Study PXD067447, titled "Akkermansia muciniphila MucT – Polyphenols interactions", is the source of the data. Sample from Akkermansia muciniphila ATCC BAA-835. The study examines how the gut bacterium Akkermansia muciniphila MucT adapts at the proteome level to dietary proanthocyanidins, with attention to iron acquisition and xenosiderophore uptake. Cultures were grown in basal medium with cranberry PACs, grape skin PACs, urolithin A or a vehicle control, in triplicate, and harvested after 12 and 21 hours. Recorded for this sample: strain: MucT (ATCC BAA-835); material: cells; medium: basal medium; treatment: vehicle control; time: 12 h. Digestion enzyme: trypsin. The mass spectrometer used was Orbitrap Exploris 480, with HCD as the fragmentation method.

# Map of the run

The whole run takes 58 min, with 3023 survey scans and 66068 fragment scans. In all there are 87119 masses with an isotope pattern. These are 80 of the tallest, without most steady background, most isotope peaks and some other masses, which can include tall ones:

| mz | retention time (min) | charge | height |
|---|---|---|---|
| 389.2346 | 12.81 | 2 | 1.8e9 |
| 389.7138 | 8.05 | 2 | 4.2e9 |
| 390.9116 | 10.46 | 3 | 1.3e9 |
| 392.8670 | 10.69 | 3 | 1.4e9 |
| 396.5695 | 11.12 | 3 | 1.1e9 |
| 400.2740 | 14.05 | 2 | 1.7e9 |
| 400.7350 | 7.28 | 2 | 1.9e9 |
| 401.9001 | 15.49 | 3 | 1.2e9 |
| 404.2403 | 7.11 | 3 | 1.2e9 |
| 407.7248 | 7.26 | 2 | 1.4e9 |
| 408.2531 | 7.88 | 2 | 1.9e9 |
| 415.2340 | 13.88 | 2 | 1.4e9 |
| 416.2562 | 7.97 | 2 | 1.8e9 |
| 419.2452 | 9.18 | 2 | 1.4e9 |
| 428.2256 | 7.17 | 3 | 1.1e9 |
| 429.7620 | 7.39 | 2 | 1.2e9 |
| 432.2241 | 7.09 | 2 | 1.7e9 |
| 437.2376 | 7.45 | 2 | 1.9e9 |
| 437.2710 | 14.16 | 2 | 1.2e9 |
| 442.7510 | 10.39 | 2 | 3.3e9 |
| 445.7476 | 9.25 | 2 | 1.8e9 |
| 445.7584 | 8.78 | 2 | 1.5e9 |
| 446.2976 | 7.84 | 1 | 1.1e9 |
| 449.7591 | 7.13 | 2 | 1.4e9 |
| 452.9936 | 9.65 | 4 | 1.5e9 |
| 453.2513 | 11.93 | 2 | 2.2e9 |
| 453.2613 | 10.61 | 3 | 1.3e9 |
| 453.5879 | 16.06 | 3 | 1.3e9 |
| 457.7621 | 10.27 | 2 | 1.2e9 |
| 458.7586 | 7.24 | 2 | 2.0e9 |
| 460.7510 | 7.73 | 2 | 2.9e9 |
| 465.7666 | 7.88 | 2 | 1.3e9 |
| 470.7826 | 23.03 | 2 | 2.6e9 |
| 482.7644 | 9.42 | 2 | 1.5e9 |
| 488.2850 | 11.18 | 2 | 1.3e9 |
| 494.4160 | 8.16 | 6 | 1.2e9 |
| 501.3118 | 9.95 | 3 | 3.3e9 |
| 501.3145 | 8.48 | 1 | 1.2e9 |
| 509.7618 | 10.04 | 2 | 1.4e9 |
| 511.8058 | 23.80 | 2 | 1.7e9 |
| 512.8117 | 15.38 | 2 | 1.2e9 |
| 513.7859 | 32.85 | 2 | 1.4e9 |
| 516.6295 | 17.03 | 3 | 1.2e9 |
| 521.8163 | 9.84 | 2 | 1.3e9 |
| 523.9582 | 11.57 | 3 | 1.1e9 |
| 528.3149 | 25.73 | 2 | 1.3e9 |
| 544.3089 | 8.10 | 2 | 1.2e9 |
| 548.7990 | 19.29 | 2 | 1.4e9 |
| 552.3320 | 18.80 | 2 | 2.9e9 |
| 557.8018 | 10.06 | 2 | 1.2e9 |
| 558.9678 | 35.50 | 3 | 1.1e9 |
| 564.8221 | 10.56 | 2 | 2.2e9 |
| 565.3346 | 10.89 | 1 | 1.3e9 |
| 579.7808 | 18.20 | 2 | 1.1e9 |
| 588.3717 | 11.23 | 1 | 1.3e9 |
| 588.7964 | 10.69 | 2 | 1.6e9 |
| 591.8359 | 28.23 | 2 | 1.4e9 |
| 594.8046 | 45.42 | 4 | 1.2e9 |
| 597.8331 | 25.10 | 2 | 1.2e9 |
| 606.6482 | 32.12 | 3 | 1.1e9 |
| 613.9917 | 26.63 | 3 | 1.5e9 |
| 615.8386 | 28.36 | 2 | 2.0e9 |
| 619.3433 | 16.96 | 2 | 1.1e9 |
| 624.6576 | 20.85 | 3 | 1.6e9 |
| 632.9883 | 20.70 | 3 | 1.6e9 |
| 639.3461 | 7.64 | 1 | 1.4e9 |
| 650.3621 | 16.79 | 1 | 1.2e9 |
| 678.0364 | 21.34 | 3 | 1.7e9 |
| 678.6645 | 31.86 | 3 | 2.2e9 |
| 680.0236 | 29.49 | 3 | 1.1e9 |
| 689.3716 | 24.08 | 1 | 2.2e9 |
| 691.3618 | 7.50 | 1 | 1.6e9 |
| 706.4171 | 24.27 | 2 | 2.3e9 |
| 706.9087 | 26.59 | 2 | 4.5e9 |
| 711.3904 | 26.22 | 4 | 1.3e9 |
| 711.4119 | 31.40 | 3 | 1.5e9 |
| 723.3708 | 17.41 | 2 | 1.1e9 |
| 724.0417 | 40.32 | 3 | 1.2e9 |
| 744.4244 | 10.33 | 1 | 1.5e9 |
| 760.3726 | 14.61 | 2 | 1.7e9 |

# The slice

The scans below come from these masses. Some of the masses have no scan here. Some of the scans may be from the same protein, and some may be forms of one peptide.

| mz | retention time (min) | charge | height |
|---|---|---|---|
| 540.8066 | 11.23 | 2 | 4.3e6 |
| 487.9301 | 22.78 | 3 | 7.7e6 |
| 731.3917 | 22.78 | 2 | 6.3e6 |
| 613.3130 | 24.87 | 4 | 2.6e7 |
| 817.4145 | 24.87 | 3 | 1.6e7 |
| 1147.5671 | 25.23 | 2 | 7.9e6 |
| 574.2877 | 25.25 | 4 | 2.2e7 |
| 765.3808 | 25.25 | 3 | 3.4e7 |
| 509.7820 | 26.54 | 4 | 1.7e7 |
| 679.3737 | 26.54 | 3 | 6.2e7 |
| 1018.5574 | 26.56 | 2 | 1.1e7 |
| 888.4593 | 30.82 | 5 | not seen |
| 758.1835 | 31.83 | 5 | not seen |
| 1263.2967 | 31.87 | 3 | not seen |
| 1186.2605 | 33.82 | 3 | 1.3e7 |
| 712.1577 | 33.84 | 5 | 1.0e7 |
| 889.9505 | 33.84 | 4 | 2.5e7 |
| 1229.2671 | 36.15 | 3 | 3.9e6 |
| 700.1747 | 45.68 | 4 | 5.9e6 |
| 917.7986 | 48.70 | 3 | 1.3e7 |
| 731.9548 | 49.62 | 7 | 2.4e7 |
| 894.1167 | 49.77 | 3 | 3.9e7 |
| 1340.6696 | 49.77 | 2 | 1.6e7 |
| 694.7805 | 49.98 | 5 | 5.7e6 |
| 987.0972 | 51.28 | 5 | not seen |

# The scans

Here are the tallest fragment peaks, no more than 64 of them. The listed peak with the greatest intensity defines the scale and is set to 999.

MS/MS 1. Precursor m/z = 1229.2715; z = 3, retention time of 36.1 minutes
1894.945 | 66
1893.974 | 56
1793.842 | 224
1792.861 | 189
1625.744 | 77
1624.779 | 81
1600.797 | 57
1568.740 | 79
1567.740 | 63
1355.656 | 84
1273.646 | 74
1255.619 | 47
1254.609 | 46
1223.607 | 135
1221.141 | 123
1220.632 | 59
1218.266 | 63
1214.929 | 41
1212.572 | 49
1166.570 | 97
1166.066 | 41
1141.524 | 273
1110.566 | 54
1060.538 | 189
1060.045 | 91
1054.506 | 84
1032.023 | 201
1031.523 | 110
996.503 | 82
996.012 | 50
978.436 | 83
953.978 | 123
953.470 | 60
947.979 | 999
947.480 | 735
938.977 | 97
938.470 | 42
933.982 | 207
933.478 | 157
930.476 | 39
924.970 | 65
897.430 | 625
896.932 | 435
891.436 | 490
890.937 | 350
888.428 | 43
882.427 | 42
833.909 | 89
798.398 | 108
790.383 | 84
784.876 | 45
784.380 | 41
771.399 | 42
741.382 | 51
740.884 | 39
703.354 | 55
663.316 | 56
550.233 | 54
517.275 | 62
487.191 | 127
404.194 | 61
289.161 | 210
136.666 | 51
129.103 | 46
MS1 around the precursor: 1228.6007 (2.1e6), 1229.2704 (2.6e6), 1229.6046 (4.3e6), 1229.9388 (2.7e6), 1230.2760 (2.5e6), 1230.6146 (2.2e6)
Fragment annotation:
- y2, 289.161
- y3, 404.194
- b4, 487.191
- y4, 517.275
- y5, 703.354
- b13 2+, 740.884
- b13 2+ isotope, 741.382
- b6, 771.399
- y13 2+, 784.380
- y13 2+ isotope, 784.876
- y6, 790.383
- b14 2+, 798.398
- b15 2+, 833.909
- b16-NH3 2+, 882.427
- y16-NH3 2+, 888.428
- b16 2+, 890.937
- y7, 891.436
- y16 2+, 896.932
- y16 2+ isotope, 897.430
- b17-H2O 2+, 938.470
- b17-NH3 2+, 938.977
- b17 2+, 947.480
- b17 2+ isotope, 947.979
- y17 2+, 953.470
- y17 2+ isotope, 953.978
- b18 2+, 996.012
- b19 2+, 1031.523
- b19 2+ isotope, 1032.023
- y8, 1054.506
- b20 2+, 1060.045
- b20 2+ isotope, 1060.538
- b9, 1110.566
- y9, 1141.524
- b22 2+, 1166.066
- b22 2+ isotope, 1166.570
- prec-NH3 3+, 1223.607
- y10, 1254.609
- y10 isotope, 1255.619
- y11, 1355.656
- y13, 1567.740
- y13 isotope, 1568.740
- y14, 1624.779
- y16, 1792.861
- b17, 1893.974
Proposed peptide: (+26.02)-CKNDKRPEILGAEDANLPAGPDTISYTSWLDNR
Conf.: toss-up, 60%
Other candidates: n/a
From: Prepilin-type N-terminal cleavage/methylation domain-containing protein (Amuc_0563, B2UPC3), if the peptide is right

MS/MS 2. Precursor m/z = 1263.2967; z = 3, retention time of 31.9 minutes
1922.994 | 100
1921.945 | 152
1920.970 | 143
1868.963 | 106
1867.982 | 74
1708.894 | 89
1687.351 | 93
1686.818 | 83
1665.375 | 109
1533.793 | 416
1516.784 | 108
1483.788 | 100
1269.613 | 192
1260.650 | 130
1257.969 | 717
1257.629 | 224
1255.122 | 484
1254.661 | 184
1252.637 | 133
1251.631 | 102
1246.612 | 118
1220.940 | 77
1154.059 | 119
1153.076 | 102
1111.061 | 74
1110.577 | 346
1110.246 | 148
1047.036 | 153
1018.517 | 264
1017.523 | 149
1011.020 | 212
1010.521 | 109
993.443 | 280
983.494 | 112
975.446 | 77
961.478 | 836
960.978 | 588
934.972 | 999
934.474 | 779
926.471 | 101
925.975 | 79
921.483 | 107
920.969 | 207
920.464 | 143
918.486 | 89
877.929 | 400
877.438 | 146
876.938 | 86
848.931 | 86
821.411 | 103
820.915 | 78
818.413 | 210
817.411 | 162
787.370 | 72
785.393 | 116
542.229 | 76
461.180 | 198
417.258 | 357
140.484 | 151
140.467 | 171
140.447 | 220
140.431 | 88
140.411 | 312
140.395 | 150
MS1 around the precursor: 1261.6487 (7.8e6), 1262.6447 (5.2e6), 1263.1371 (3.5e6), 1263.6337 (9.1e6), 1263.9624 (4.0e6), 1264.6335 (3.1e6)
Fragment annotation:
- y3, 417.258
- b4, 461.180
- b14 2+, 785.393
- b15 2+, 820.915
- b15 2+ isotope, 821.411
- y15 2+, 876.938
- y15 2+ isotope, 877.438
- b16 2+, 877.929
- y7, 918.486
- b17 2+, 934.474
- b17 2+ isotope, 934.972
- y17 2+, 960.978
- y17 2+ isotope, 961.478
- y18 2+, 1017.523
- b19 2+, 1018.517
- b20 2+, 1047.036
- b22 2+, 1153.076
- y10-H2O, 1251.631
- y10-H2O isotope, 1252.637
- b11, 1254.661
- prec-NH3 3+, 1257.629
- prec-NH3 3+ isotope, 1257.969
- y10, 1269.613
- y17, 1920.970
Proposed peptide: CKNDKRPEILGAEDANLPAGPDTISYTSWLDNRK
Conf.: very likely, 90%
Other candidates: n/a
From: Prepilin-type N-terminal cleavage/methylation domain-containing protein (Amuc_0563, B2UPC3)

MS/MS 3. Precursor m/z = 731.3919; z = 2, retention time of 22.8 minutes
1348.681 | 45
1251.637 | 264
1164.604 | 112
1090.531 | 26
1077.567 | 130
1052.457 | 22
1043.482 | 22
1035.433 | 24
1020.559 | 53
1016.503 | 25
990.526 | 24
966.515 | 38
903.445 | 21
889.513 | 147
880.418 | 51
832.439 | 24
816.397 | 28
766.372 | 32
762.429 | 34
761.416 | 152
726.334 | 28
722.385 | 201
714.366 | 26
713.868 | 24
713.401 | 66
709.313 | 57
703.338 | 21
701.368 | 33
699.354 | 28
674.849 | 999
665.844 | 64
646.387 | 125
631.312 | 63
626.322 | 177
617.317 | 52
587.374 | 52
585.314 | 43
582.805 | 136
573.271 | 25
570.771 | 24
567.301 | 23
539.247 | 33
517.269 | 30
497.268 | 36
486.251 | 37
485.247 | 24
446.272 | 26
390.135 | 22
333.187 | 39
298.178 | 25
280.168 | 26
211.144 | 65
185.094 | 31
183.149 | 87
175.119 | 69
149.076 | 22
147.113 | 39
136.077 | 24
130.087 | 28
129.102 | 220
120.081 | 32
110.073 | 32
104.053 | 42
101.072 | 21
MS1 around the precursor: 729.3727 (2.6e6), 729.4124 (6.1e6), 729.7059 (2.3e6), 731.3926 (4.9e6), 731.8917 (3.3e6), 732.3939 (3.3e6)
Fragment annotation:
- imm(M), 104.053
- y1, 175.119
- a2, 183.149
- internal PS, 185.094
- b2, 211.144
- b3-H2O, 280.168
- b3, 298.178
- y3, 333.187
- y4, 446.272
- b6, 573.271
- y11 2+, 582.805
- y12-H2O 2+, 617.317
- y12 2+, 626.322
- y6, 646.387
- y13-H2O 2+, 665.844
- y13 2+, 674.849
- b7, 701.368
- prec-H2O 2+, 722.385
- y7, 761.416
- b8, 816.397
- y8, 889.513
- b10, 1016.503
- y9, 1020.559
- y10, 1077.567
- y11, 1164.604
- y12, 1251.637
- y13, 1348.681
Proposed peptide: LPSSGMKDSLLSAR
Conf.: near certain, 99%
Other candidates: n/a
From: Prepilin-type N-terminal cleavage/methylation domain-containing protein (Amuc_0563, B2UPC3)

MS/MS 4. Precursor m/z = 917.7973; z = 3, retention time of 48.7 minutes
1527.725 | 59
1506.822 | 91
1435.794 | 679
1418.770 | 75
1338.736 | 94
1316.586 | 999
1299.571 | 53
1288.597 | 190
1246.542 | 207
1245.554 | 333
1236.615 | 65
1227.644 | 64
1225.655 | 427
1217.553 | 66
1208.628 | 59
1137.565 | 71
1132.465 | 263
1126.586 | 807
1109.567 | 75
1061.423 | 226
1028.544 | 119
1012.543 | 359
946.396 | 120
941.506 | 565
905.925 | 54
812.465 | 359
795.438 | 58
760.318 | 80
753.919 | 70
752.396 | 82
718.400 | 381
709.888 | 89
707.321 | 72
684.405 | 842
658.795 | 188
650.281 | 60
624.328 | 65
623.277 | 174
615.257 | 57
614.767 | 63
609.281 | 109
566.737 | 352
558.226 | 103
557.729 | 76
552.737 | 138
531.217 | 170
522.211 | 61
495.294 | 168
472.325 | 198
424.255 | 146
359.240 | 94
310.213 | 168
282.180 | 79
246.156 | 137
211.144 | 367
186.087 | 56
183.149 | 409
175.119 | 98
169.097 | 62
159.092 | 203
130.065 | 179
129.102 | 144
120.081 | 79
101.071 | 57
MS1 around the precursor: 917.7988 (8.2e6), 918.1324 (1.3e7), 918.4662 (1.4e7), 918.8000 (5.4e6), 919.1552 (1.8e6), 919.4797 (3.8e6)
Fragment annotation:
- imm(Q), 101.071
- imm(W), 159.092
- internal AP, 169.097
- y1, 175.119
- internal PI-CO, 183.149
- internal NA, 186.087
- internal PI, 211.144
- y2, 246.156
- internal LAP, 282.180
- internal PIV, 310.213
- y3, 359.240
- internal PIVN, 424.255
- y4, 472.325
- internal PIVNA, 495.294
- b7-H2O 2+, 522.211
- b7 2+, 531.217
- b8-H2O 2+, 557.729
- b8-NH3 2+, 558.226
- b8 2+, 566.737
- b9-NH3 2+, 614.767
- b9 2+, 623.277
- b10-NH3 2+, 650.281
- b10 2+, 658.795
- y6, 684.405
- b11 2+, 707.321
- y13-NH3 2+, 709.888
- y13 2+, 718.400
- y14 2+, 753.919
- b5, 760.318
- y7-NH3, 795.438
- y7, 812.465
- y8, 941.506
- b6, 946.396
- y9, 1012.543
- b7, 1061.423
- y10-NH3, 1109.567
- y10, 1126.586
- b8, 1132.465
- y11-NH3, 1208.628
- a9, 1217.553
- y11, 1225.655
- b9, 1245.554
- a10, 1288.597
- b10, 1316.586
- y12, 1338.736
- y13-NH3, 1418.770
- y13, 1435.794
- y14, 1506.822
Proposed peptide: EC(+71.04)RNWWDALAPIVNAEQPDLIAR
Conf.: likely, 70%
Other candidates: n/a
From: Prepilin-type N-terminal cleavage/methylation domain-containing protein (Amuc_0563, B2UPC3), if the peptide is right

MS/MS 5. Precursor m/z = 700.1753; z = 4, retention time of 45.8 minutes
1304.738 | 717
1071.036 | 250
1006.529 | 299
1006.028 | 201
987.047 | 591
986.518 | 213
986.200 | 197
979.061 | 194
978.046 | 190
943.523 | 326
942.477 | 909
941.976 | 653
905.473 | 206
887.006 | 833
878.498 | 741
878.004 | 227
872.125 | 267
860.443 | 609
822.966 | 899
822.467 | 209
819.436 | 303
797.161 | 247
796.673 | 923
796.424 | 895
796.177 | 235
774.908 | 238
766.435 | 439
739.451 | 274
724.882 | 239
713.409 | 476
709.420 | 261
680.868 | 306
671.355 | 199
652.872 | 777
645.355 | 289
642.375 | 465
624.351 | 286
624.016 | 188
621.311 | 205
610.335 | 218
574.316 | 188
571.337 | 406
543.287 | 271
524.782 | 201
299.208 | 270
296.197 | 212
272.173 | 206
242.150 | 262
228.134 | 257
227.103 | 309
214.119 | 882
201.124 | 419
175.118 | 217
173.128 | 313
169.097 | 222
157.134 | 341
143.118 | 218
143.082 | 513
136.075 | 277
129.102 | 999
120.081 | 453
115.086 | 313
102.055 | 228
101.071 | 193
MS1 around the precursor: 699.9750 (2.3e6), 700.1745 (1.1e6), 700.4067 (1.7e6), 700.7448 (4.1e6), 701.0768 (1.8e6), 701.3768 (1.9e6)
Fragment annotation: none made
Proposed peptide: none found

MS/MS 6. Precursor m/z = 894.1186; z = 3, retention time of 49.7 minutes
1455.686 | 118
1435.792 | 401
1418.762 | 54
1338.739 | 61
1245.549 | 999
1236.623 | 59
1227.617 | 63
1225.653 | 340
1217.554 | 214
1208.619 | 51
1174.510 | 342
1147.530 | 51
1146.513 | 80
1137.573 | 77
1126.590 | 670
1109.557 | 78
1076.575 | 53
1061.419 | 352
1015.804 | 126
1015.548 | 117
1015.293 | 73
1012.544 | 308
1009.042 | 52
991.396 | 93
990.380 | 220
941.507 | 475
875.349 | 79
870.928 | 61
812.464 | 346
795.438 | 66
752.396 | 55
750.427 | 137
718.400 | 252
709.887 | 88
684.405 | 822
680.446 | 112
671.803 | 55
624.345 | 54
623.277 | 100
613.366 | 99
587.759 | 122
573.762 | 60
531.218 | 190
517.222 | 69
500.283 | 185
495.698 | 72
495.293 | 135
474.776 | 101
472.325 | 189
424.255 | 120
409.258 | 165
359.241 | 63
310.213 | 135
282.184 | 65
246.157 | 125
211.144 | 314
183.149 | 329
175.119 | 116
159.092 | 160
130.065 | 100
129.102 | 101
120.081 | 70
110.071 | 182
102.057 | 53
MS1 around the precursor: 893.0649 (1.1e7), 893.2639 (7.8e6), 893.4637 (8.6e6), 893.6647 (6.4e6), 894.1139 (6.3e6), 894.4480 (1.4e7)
Fragment annotation:
- a1, 102.057
- imm(W), 159.092
- y1, 175.119
- internal PI-CO, 183.149
- internal PI, 211.144
- y2, 246.157
- internal PIV, 310.213
- y3, 359.241
- internal PIVN, 424.255
- y4, 472.325
- internal PIVNA, 495.293
- b7 2+, 495.698
- b8 2+, 531.218
- b9 2+, 587.759
- b10 2+, 623.277
- b11 2+, 671.803
- y6, 684.405
- y13-NH3 2+, 709.887
- y13 2+, 718.400
- y7-NH3, 795.438
- y7, 812.464
- y8, 941.507
- y9, 1012.544
- b8, 1061.419
- y10-NH3, 1109.557
- y10, 1126.590
- a9, 1146.513
- b9, 1174.510
- y11-NH3, 1208.619
- a10, 1217.554
- y11, 1225.653
- b10, 1245.549
- y12, 1338.739
- y13-NH3, 1418.762
- y13, 1435.792
- b12, 1455.686
Proposed peptide: ECRNWWDALAPIVNAEQPDLIAR
Conf.: near certain, 99%
Other candidates: n/a
From: Prepilin-type N-terminal cleavage/methylation domain-containing protein (Amuc_0563, B2UPC3)

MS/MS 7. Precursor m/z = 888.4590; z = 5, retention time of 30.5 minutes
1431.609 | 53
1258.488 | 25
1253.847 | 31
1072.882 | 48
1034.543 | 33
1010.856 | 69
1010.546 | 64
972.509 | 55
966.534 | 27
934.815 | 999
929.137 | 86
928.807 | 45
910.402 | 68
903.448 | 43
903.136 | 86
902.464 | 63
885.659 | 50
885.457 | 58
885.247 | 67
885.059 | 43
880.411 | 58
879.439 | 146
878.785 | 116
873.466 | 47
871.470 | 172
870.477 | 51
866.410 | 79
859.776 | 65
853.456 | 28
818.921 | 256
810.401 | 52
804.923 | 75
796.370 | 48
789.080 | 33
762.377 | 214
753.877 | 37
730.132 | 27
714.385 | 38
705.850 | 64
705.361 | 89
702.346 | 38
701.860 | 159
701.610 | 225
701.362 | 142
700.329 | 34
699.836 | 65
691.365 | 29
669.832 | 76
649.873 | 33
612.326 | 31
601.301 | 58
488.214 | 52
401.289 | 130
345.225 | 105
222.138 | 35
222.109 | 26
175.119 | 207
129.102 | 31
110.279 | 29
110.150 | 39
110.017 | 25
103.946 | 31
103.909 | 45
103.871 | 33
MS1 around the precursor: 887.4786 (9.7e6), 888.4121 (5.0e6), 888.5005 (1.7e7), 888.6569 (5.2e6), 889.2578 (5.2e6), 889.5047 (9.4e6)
Fragment annotation:
- y1, 175.119
- y3, 345.225
- b11 2+, 612.326
- y11 2+, 649.873
- b12 2+, 669.832
- b13 2+, 705.361
- b14-NH3 2+, 753.877
- b14 2+, 762.377
- y20 3+, 789.080
- b15-NH3 2+, 810.401
- b15 2+, 818.921
- b7, 853.456
- y22 3+, 859.776
- y23 3+, 878.785
- prec-NH3 5+, 885.059
- y24 3+, 902.464
- y25 3+, 934.815
- b8, 966.534
- y26 3+, 972.509
Proposed peptide: NDKRPEILGAEDANLPAGPDTISYTSWLDNRKGRPMNVAR
Conf.: very likely, 90%
Other candidates: n/a
From: Prepilin-type N-terminal cleavage/methylation domain-containing protein (Amuc_0563, B2UPC3)

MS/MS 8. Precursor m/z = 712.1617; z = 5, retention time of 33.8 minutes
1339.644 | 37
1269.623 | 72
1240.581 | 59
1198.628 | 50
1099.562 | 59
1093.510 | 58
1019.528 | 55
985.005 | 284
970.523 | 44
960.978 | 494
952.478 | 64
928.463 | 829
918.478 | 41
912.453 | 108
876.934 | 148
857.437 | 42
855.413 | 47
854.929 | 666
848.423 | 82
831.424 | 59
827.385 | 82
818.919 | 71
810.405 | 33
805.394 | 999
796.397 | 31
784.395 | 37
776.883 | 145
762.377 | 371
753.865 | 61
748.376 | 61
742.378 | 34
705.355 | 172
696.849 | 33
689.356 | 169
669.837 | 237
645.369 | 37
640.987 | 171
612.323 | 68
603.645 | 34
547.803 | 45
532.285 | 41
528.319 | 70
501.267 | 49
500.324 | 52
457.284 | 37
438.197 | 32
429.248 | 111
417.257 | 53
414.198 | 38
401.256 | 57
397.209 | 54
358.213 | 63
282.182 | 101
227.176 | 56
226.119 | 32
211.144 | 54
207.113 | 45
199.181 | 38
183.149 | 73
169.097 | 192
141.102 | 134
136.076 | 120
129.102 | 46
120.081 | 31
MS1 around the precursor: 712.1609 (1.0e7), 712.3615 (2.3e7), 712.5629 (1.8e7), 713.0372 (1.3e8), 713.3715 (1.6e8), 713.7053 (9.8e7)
Relative to scan 2, this peptide measures about 231.10 Da lighter. Shared peaks include scan 2's y3, y7, y10, y15 2+ and y17 2+. Moved by the same mass, divided by the ion's charge: that scan's b14 2+ to 669.837 (b12 2+ here), b15 2+ to 705.355 (b13 2+ here), b16 2+ to 762.377 (b14 2+ here), b17 2+ to 818.919 (b15 2+ here).
Fragment annotation:
- y1-H2O, 129.102
- imm(Y), 136.076
- internal PAG, 226.119
- internal LPA, 282.182
- internal DANL, 414.198
- y3, 417.257
- internal PAGPD, 438.197
- y8-H2O 2+, 501.267
- y4, 532.285
- b10 2+, 547.803
- b11 2+, 612.323
- y17 3+, 640.987
- y5, 645.369
- b12 2+, 669.837
- y31 5+, 689.356
- b13 2+, 705.355
- y12 2+, 742.378
- b14-NH3 2+, 753.865
- b14 2+, 762.377
- b15-NH3 2+, 810.405
- b15 2+, 818.919
- y14 2+, 848.423
- y15 2+, 876.934
- y16 2+, 912.453
- y7, 918.478
- y17 2+, 960.978
- y8, 1019.528
- y10, 1269.623
Proposed peptide: NDKRPEILGAEDANLPAGPDTISYTSWLDNRK
Conf.: near certain, 99%
Other candidates: n/a
From: Prepilin-type N-terminal cleavage/methylation domain-containing protein (Amuc_0563, B2UPC3)
Probable second peptide in the scan: LLVELENLPEAGK/2 at m/z 712.91, with b2 227.176, y8 857.437, y9 970.523, y10 1099.562, y11 1198.628

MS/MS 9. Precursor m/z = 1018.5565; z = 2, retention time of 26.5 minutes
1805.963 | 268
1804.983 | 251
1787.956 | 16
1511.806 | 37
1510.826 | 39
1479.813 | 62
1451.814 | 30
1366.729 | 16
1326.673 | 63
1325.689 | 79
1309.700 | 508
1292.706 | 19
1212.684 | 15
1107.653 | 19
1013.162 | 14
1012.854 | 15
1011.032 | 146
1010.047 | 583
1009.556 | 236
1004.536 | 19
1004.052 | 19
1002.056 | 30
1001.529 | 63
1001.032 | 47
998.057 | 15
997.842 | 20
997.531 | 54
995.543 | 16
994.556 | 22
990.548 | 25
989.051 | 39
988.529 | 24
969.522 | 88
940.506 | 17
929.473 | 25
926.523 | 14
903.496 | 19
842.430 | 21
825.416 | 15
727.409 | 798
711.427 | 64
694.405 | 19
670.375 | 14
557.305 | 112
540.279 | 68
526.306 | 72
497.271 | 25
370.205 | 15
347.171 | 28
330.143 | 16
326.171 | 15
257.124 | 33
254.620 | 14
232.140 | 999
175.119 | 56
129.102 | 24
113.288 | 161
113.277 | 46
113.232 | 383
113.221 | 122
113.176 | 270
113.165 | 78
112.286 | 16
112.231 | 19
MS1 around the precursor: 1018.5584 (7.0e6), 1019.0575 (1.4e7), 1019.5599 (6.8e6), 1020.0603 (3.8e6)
Fragment annotation:
- y1, 175.119
- y2, 232.140
- b3, 257.124
- internal PID, 326.171
- y3-NH3, 330.143
- y3, 347.171
- b4, 370.205
- b5, 526.306
- y5-NH3, 540.279
- y5, 557.305
- b7-NH3, 694.405
- b7, 711.427
- y7, 727.409
- y8-NH3, 825.416
- y8, 842.430
- y9, 929.473
- b9, 994.556
- prec-H2O 2+, 1009.556
- prec-NH3 2+, 1010.047
- b10, 1107.653
- b12, 1309.700
- y12, 1325.689
- b13, 1366.729
- a14, 1451.814
- b14, 1479.813
- y14, 1510.826
- b17-NH3, 1787.956
- b17, 1804.983
Proposed peptide: GQALRGKPWISDGIPIDGR
Conf.: near certain, 99%
Other candidates: n/a
From: Prepilin-type N-terminal cleavage/methylation domain-containing protein (Amuc_0563, B2UPC3)

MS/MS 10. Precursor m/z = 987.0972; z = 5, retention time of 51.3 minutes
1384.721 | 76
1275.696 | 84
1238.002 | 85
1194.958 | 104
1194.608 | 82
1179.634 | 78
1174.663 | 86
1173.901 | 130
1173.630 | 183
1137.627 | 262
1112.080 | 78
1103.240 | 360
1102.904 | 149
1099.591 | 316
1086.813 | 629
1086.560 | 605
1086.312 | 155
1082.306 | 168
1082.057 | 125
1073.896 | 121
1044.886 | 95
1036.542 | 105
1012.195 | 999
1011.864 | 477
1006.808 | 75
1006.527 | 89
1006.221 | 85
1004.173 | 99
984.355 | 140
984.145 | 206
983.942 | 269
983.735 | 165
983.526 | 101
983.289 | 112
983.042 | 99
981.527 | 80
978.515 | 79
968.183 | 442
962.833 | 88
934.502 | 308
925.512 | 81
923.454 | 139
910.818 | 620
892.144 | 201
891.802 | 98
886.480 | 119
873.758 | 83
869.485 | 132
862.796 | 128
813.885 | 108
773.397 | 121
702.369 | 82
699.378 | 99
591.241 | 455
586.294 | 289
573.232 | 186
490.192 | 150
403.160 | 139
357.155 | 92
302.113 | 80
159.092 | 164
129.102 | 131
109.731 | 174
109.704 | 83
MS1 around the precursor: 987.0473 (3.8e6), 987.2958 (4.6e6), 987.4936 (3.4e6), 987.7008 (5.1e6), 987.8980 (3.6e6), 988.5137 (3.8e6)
Fragment annotation: none made
Proposed peptide: no reliable match

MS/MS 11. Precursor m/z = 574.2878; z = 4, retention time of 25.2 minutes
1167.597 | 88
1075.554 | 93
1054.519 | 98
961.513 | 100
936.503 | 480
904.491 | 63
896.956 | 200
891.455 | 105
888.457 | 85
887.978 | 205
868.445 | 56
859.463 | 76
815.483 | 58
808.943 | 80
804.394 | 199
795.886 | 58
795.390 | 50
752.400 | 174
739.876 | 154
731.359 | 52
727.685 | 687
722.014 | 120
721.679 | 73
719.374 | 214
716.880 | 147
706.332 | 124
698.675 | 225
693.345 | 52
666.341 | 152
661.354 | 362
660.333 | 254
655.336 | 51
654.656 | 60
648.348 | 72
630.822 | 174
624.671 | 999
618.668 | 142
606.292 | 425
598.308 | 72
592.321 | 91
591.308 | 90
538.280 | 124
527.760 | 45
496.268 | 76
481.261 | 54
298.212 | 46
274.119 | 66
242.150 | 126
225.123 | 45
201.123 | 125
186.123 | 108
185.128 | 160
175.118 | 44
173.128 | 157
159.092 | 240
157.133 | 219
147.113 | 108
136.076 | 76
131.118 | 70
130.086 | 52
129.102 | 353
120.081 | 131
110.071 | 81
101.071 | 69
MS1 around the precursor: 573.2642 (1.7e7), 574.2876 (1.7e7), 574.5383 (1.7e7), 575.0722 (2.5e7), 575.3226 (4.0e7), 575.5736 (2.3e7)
Fragment annotation:
- imm(Q), 101.071
- imm(F), 120.081
- y1-H2O, 129.102
- y1-NH3, 130.086
- y1, 147.113
- imm(W), 159.092
- a2, 173.128
- internal GK, 186.123
- b2, 201.123
- y10 2+, 481.261
- y11 2+, 538.280
- y18 3+, 598.308
- y6, 606.292
- y13 2+, 630.822
- y19 3+, 660.333
- y14 2+, 666.341
- y20 3+, 698.675
- y7, 719.374
- y21 3+, 727.685
- y15-NH3 2+, 731.359
- y15 2+, 739.876
- y16-H2O 2+, 795.390
- y16-NH3 2+, 795.886
- y16 2+, 804.394
- y17 2+, 868.445
- y18 2+, 896.956
- y9, 904.491
- y10, 961.513
- y11, 1075.554
Proposed peptide: ISDWGKEFAGQNGGKLPSSGMK
Conf.: near certain, 99%
Other candidates: n/a
From: Prepilin-type N-terminal cleavage/methylation domain-containing protein (Amuc_0563, B2UPC3)
Probable second peptide in the scan: ALIQPGTLAHKLYGKDSVTER/4 at m/z 575.07, with y1 175.118, b2 185.128, b3 298.212, y5 591.308, y6 706.332, y8 891.455, y9 1054.519, y10 1167.597

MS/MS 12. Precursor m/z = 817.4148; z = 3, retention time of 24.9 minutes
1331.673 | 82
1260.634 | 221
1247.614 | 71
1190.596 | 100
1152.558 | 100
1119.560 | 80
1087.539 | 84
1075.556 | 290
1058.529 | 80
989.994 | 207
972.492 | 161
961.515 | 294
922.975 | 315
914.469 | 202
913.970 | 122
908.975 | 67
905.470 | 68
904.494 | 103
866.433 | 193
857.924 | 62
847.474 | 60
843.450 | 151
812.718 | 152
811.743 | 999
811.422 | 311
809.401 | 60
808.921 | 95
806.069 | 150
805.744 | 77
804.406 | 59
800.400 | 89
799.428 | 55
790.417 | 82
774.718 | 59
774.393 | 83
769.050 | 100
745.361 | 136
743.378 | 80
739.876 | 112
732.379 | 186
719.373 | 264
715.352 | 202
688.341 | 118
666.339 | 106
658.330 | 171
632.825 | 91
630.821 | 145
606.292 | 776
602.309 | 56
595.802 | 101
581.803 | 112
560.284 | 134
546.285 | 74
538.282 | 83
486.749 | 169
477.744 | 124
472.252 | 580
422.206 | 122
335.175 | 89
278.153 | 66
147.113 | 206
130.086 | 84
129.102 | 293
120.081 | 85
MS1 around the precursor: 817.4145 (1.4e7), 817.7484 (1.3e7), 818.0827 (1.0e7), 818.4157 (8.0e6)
Relative to scan 11, the neutral mass is about 156.10 Da heavier. The peaks in common include that scan's y7, y9, y10, y11, y11 2+, y13 2+, y14 2+ and y15 2+.
Fragment annotation:
- imm(F), 120.081
- y1-H2O, 129.102
- y1-NH3, 130.086
- y1, 147.113
- y2, 278.153
- y3, 335.175
- y4, 422.206
- b4, 472.252
- b8-H2O 2+, 477.744
- b8 2+, 486.749
- y11 2+, 538.282
- b9 2+, 560.284
- b10 2+, 595.802
- y12 2+, 602.309
- y6, 606.292
- y13 2+, 630.821
- b5, 658.330
- y14 2+, 666.339
- b12 2+, 688.341
- b6, 715.352
- y7, 719.373
- y15 2+, 739.876
- b13 2+, 745.361
- prec-NH3 3+, 811.743
- b7, 843.450
- y8, 847.474
- b16-NH3 2+, 857.924
- b16 2+, 866.433
- y9, 904.494
- b17-H2O 2+, 913.970
- b17-NH3 2+, 914.469
- b17 2+, 922.975
- y10, 961.515
- b8, 972.492
- y19 2+, 989.994
- b20 2+, 1058.529
- y11, 1075.556
- b9, 1119.560
- b22 2+, 1152.558
- b10, 1190.596
- b11, 1247.614
- y13, 1260.634
- y14, 1331.673
Proposed peptide: RISDWGKEFAGQNGGKLPSSGMK
Conf.: near certain, 99%
Other candidates: n/a
From: Prepilin-type N-terminal cleavage/methylation domain-containing protein (Amuc_0563, B2UPC3)

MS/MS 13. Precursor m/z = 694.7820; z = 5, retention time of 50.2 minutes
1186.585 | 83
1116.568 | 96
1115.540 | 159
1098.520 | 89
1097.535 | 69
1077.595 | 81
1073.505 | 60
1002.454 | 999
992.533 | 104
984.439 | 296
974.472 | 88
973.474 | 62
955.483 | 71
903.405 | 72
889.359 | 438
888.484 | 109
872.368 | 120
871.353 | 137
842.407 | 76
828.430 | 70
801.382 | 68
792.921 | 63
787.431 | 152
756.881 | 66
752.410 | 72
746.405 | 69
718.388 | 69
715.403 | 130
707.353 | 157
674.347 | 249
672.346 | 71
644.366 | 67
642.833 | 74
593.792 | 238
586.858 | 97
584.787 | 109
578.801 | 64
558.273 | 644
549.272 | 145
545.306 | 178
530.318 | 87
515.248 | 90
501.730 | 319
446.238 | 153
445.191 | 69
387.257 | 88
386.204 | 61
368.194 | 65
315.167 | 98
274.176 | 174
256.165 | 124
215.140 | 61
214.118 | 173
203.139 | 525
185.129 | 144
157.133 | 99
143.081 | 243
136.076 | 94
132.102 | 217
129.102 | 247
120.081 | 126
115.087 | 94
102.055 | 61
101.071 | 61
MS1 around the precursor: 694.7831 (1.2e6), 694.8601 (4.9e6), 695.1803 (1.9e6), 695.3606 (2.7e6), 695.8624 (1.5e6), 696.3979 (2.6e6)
Fragment annotation: none made
Proposed peptide: no peptide assigned
A peptide near this m/z would explain some peaks: VNTAEMGDAIIAAL/2 at m/z 694.86, with y1 132.102, y2 203.139, b2 214.118, y3 274.176, b3 315.167, b4 386.204, y4 387.257, b5 515.248, b10 1002.454, b11 1115.540, b12 1186.585

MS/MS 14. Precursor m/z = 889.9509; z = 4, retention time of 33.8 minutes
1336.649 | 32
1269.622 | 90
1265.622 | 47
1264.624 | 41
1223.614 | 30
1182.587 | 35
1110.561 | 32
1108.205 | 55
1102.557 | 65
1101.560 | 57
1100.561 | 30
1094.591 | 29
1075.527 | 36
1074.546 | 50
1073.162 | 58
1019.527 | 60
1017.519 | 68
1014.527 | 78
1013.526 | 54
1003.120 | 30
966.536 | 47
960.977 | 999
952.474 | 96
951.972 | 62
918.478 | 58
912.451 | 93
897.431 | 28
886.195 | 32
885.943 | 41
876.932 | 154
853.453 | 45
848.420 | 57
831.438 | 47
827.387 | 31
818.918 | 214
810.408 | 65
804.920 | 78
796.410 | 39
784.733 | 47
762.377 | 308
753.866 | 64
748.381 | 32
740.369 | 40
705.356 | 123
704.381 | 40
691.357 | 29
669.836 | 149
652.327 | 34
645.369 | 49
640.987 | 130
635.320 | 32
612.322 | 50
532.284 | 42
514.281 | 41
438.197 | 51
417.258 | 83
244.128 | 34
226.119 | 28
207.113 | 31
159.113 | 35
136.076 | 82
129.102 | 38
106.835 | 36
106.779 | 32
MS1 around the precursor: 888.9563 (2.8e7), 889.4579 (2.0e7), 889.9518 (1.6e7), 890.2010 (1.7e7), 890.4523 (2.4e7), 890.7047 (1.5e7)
The same neutral mass as scan 8, in a different charge state and at about the same time. Recurring here: that scan's y7, y8, y10, y14 2+, y15 2+, y16 2+, y17 2+ and y17 3+.
Fragment annotation:
- y1-H2O, 129.102
- imm(Y), 136.076
- internal PAG, 226.119
- internal DK, 244.128
- y3, 417.258
- internal PAGPD, 438.197
- y4, 532.284
- b11 2+, 612.322
- y10 2+, 635.320
- y17 3+, 640.987
- y5, 645.369
- b12 2+, 669.836
- b13 2+, 705.356
- b6, 740.369
- b14-NH3 2+, 753.866
- b14 2+, 762.377
- b15-NH3 2+, 810.408
- b15 2+, 818.918
- y14 2+, 848.420
- b7, 853.453
- y15 2+, 876.932
- y16 2+, 912.451
- y7, 918.478
- y17-H2O 2+, 951.972
- y17-H2O 2+ isotope, 952.474
- y17 2+, 960.977
- b8, 966.536
- y18 2+, 1017.519
- y8, 1019.527
- y19 2+, 1074.546
- b10, 1094.591
- y9, 1182.587
- y10, 1269.622
Proposed peptide: NDKRPEILGAEDANLPAGPDTISYTSWLDNRK
Conf.: near certain, 99%
Other candidates: n/a
From: Prepilin-type N-terminal cleavage/methylation domain-containing protein (Amuc_0563, B2UPC3)

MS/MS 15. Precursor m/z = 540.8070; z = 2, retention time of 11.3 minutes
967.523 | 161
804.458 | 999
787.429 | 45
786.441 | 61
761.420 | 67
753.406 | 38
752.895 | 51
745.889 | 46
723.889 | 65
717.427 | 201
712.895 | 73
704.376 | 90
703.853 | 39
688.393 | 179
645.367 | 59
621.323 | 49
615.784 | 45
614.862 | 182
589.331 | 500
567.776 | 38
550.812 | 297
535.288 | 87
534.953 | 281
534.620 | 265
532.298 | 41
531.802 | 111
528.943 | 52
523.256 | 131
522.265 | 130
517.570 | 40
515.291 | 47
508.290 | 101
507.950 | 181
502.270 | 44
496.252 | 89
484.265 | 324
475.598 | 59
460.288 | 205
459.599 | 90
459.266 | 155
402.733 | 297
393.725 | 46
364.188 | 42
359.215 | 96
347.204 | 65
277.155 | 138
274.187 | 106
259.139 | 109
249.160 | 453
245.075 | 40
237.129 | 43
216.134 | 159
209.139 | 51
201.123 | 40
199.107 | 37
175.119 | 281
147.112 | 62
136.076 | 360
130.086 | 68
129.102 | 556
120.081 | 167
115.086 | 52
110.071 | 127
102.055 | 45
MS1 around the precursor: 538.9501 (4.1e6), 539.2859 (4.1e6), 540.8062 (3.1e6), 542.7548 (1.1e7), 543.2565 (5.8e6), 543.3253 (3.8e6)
Fragment annotation:
- imm(E), 102.055
- imm(Y), 136.076
- y1, 175.119
- internal SK, 216.134
- a2, 249.160
- b2, 277.155
- y3, 347.204
- y6 2+, 359.215
- b3, 364.188
- y7-H2O 2+, 393.725
- y7 2+, 402.733
- y4, 460.288
- y8 2+, 484.265
- prec-H2O 2+, 531.802
- prec-NH3 2+, 532.298
- y5, 589.331
- b5, 621.323
- y6, 717.427
- y7-H2O, 786.441
- y7-NH3, 787.429
- y7, 804.458
- y8, 967.523
Proposed peptide: LYSKEITAR
Conf.: near certain, 99%
Other candidates: n/a
From: Anion transporter (Amuc_0859, B2UQF7)

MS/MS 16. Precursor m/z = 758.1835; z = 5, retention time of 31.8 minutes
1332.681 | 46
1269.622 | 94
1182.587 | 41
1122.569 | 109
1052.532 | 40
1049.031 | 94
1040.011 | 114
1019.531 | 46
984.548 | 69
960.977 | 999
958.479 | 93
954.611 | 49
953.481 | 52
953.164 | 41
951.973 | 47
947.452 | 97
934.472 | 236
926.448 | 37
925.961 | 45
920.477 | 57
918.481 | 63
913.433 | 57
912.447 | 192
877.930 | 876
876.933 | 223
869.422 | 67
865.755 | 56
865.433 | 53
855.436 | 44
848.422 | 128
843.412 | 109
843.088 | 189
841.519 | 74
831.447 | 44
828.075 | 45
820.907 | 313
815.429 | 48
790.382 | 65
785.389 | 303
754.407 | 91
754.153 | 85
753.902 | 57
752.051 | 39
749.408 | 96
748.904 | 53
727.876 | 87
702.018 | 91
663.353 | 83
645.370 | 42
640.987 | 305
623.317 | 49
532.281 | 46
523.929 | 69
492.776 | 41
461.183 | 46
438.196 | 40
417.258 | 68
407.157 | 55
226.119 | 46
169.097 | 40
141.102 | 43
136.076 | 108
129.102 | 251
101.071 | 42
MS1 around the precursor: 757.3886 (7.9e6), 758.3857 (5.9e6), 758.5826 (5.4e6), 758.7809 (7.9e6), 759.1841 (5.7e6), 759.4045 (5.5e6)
Fragment annotation:
- y1-H2O, 129.102
- imm(Y), 136.076
- internal PAG, 226.119
- y3, 417.258
- b4, 461.183
- b14 3+, 523.929
- y4, 532.281
- b17 3+, 623.317
- y5, 645.370
- b12 2+, 663.353
- b13 2+, 727.876
- b14 2+, 785.389
- b15 2+, 820.907
- y6, 831.447
- b16-NH3 2+, 869.422
- b16 2+, 877.930
- y7, 918.481
- b17-NH3 2+, 925.961
- b17 2+, 934.472
- y17-NH3 2+, 951.973
- y8, 1019.531
- y9, 1182.587
- y10, 1269.622
Proposed peptide: CKNDKRPEILGAEDANLPAGPNTISYTSWLDNRK
Conf.: very likely, 90%
Other candidates: n/a
From: a variant or close relative of Prepilin-type N-terminal cleavage/methylation domain-containing protein (Amuc_0563, B2UPC3)

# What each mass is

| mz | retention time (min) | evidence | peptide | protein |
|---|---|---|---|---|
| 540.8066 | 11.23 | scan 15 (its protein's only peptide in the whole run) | LYSKEITAR | Anion transporter (B2UQF7) (rests on one peptide) |
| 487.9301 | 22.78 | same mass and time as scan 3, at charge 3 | LPSSGMKDSLLSAR | Prepilin-type N-terminal cleavage/methylation domain-containing protein (B2UPC3) |
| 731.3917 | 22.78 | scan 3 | LPSSGMKDSLLSAR | Prepilin-type N-terminal cleavage/methylation domain-containing protein (B2UPC3) |
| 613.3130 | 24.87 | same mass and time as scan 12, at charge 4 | RISDWGKEFAGQNGGKLPSSGMK | Prepilin-type N-terminal cleavage/methylation domain-containing protein (B2UPC3) |
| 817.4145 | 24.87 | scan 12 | RISDWGKEFAGQNGGKLPSSGMK | Prepilin-type N-terminal cleavage/methylation domain-containing protein (B2UPC3) |
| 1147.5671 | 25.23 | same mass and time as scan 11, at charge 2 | ISDWGKEFAGQNGGKLPSSGMK | Prepilin-type N-terminal cleavage/methylation domain-containing protein (B2UPC3) |
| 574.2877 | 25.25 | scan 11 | ISDWGKEFAGQNGGKLPSSGMK | Prepilin-type N-terminal cleavage/methylation domain-containing protein (B2UPC3) |
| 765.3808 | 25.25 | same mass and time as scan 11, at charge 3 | ISDWGKEFAGQNGGKLPSSGMK | Prepilin-type N-terminal cleavage/methylation domain-containing protein (B2UPC3) |
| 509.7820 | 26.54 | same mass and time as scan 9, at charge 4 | GQALRGKPWISDGIPIDGR | Prepilin-type N-terminal cleavage/methylation domain-containing protein (B2UPC3) |
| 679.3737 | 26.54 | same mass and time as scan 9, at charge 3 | GQALRGKPWISDGIPIDGR | Prepilin-type N-terminal cleavage/methylation domain-containing protein (B2UPC3) |
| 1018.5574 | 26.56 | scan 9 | GQALRGKPWISDGIPIDGR | Prepilin-type N-terminal cleavage/methylation domain-containing protein (B2UPC3) |
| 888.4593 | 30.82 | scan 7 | NDKRPEILGAEDANLPAGPDTISYTSWLDNRKGRPMNVAR | Prepilin-type N-terminal cleavage/methylation domain-containing protein (B2UPC3) |
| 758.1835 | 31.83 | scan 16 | CKNDKRPEILGAEDANLPAGPNTISYTSWLDNRK | a variant or close relative of Prepilin-type N-terminal cleavage/methylation domain-containing protein (B2UPC3) |
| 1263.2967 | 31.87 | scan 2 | CKNDKRPEILGAEDANLPAGPDTISYTSWLDNRK | Prepilin-type N-terminal cleavage/methylation domain-containing protein (B2UPC3) |
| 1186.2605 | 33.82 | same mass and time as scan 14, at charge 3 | NDKRPEILGAEDANLPAGPDTISYTSWLDNRK | Prepilin-type N-terminal cleavage/methylation domain-containing protein (B2UPC3) |
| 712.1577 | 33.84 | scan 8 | NDKRPEILGAEDANLPAGPDTISYTSWLDNRK | Prepilin-type N-terminal cleavage/methylation domain-containing protein (B2UPC3) |
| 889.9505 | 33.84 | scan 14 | NDKRPEILGAEDANLPAGPDTISYTSWLDNRK | Prepilin-type N-terminal cleavage/methylation domain-containing protein (B2UPC3) |
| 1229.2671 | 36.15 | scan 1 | (+26.02)-CKNDKRPEILGAEDANLPAGPDTISYTSWLDNR (uncertain) | Prepilin-type N-terminal cleavage/methylation domain-containing protein (B2UPC3), if the peptide is right |
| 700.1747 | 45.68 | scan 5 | unknown | - |
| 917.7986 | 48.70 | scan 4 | EC(+71.04)RNWWDALAPIVNAEQPDLIAR (uncertain) | Prepilin-type N-terminal cleavage/methylation domain-containing protein (B2UPC3), if the peptide is right |
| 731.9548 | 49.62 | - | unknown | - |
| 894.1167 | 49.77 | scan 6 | ECRNWWDALAPIVNAEQPDLIAR | Prepilin-type N-terminal cleavage/methylation domain-containing protein (B2UPC3) |
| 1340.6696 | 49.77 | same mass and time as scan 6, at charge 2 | ECRNWWDALAPIVNAEQPDLIAR | Prepilin-type N-terminal cleavage/methylation domain-containing protein (B2UPC3) |
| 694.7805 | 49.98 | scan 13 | unknown | - |
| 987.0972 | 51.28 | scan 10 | unknown | - |

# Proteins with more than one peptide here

- Scans 2, 3, 6, 7, 8, 9, 11, 12, 14 and 16: 9 peptides of Prepilin-type N-terminal cleavage/methylation domain-containing protein (Amuc_0563, B2UPC3) or of its close relatives. Scans 1 and 4 may belong here too.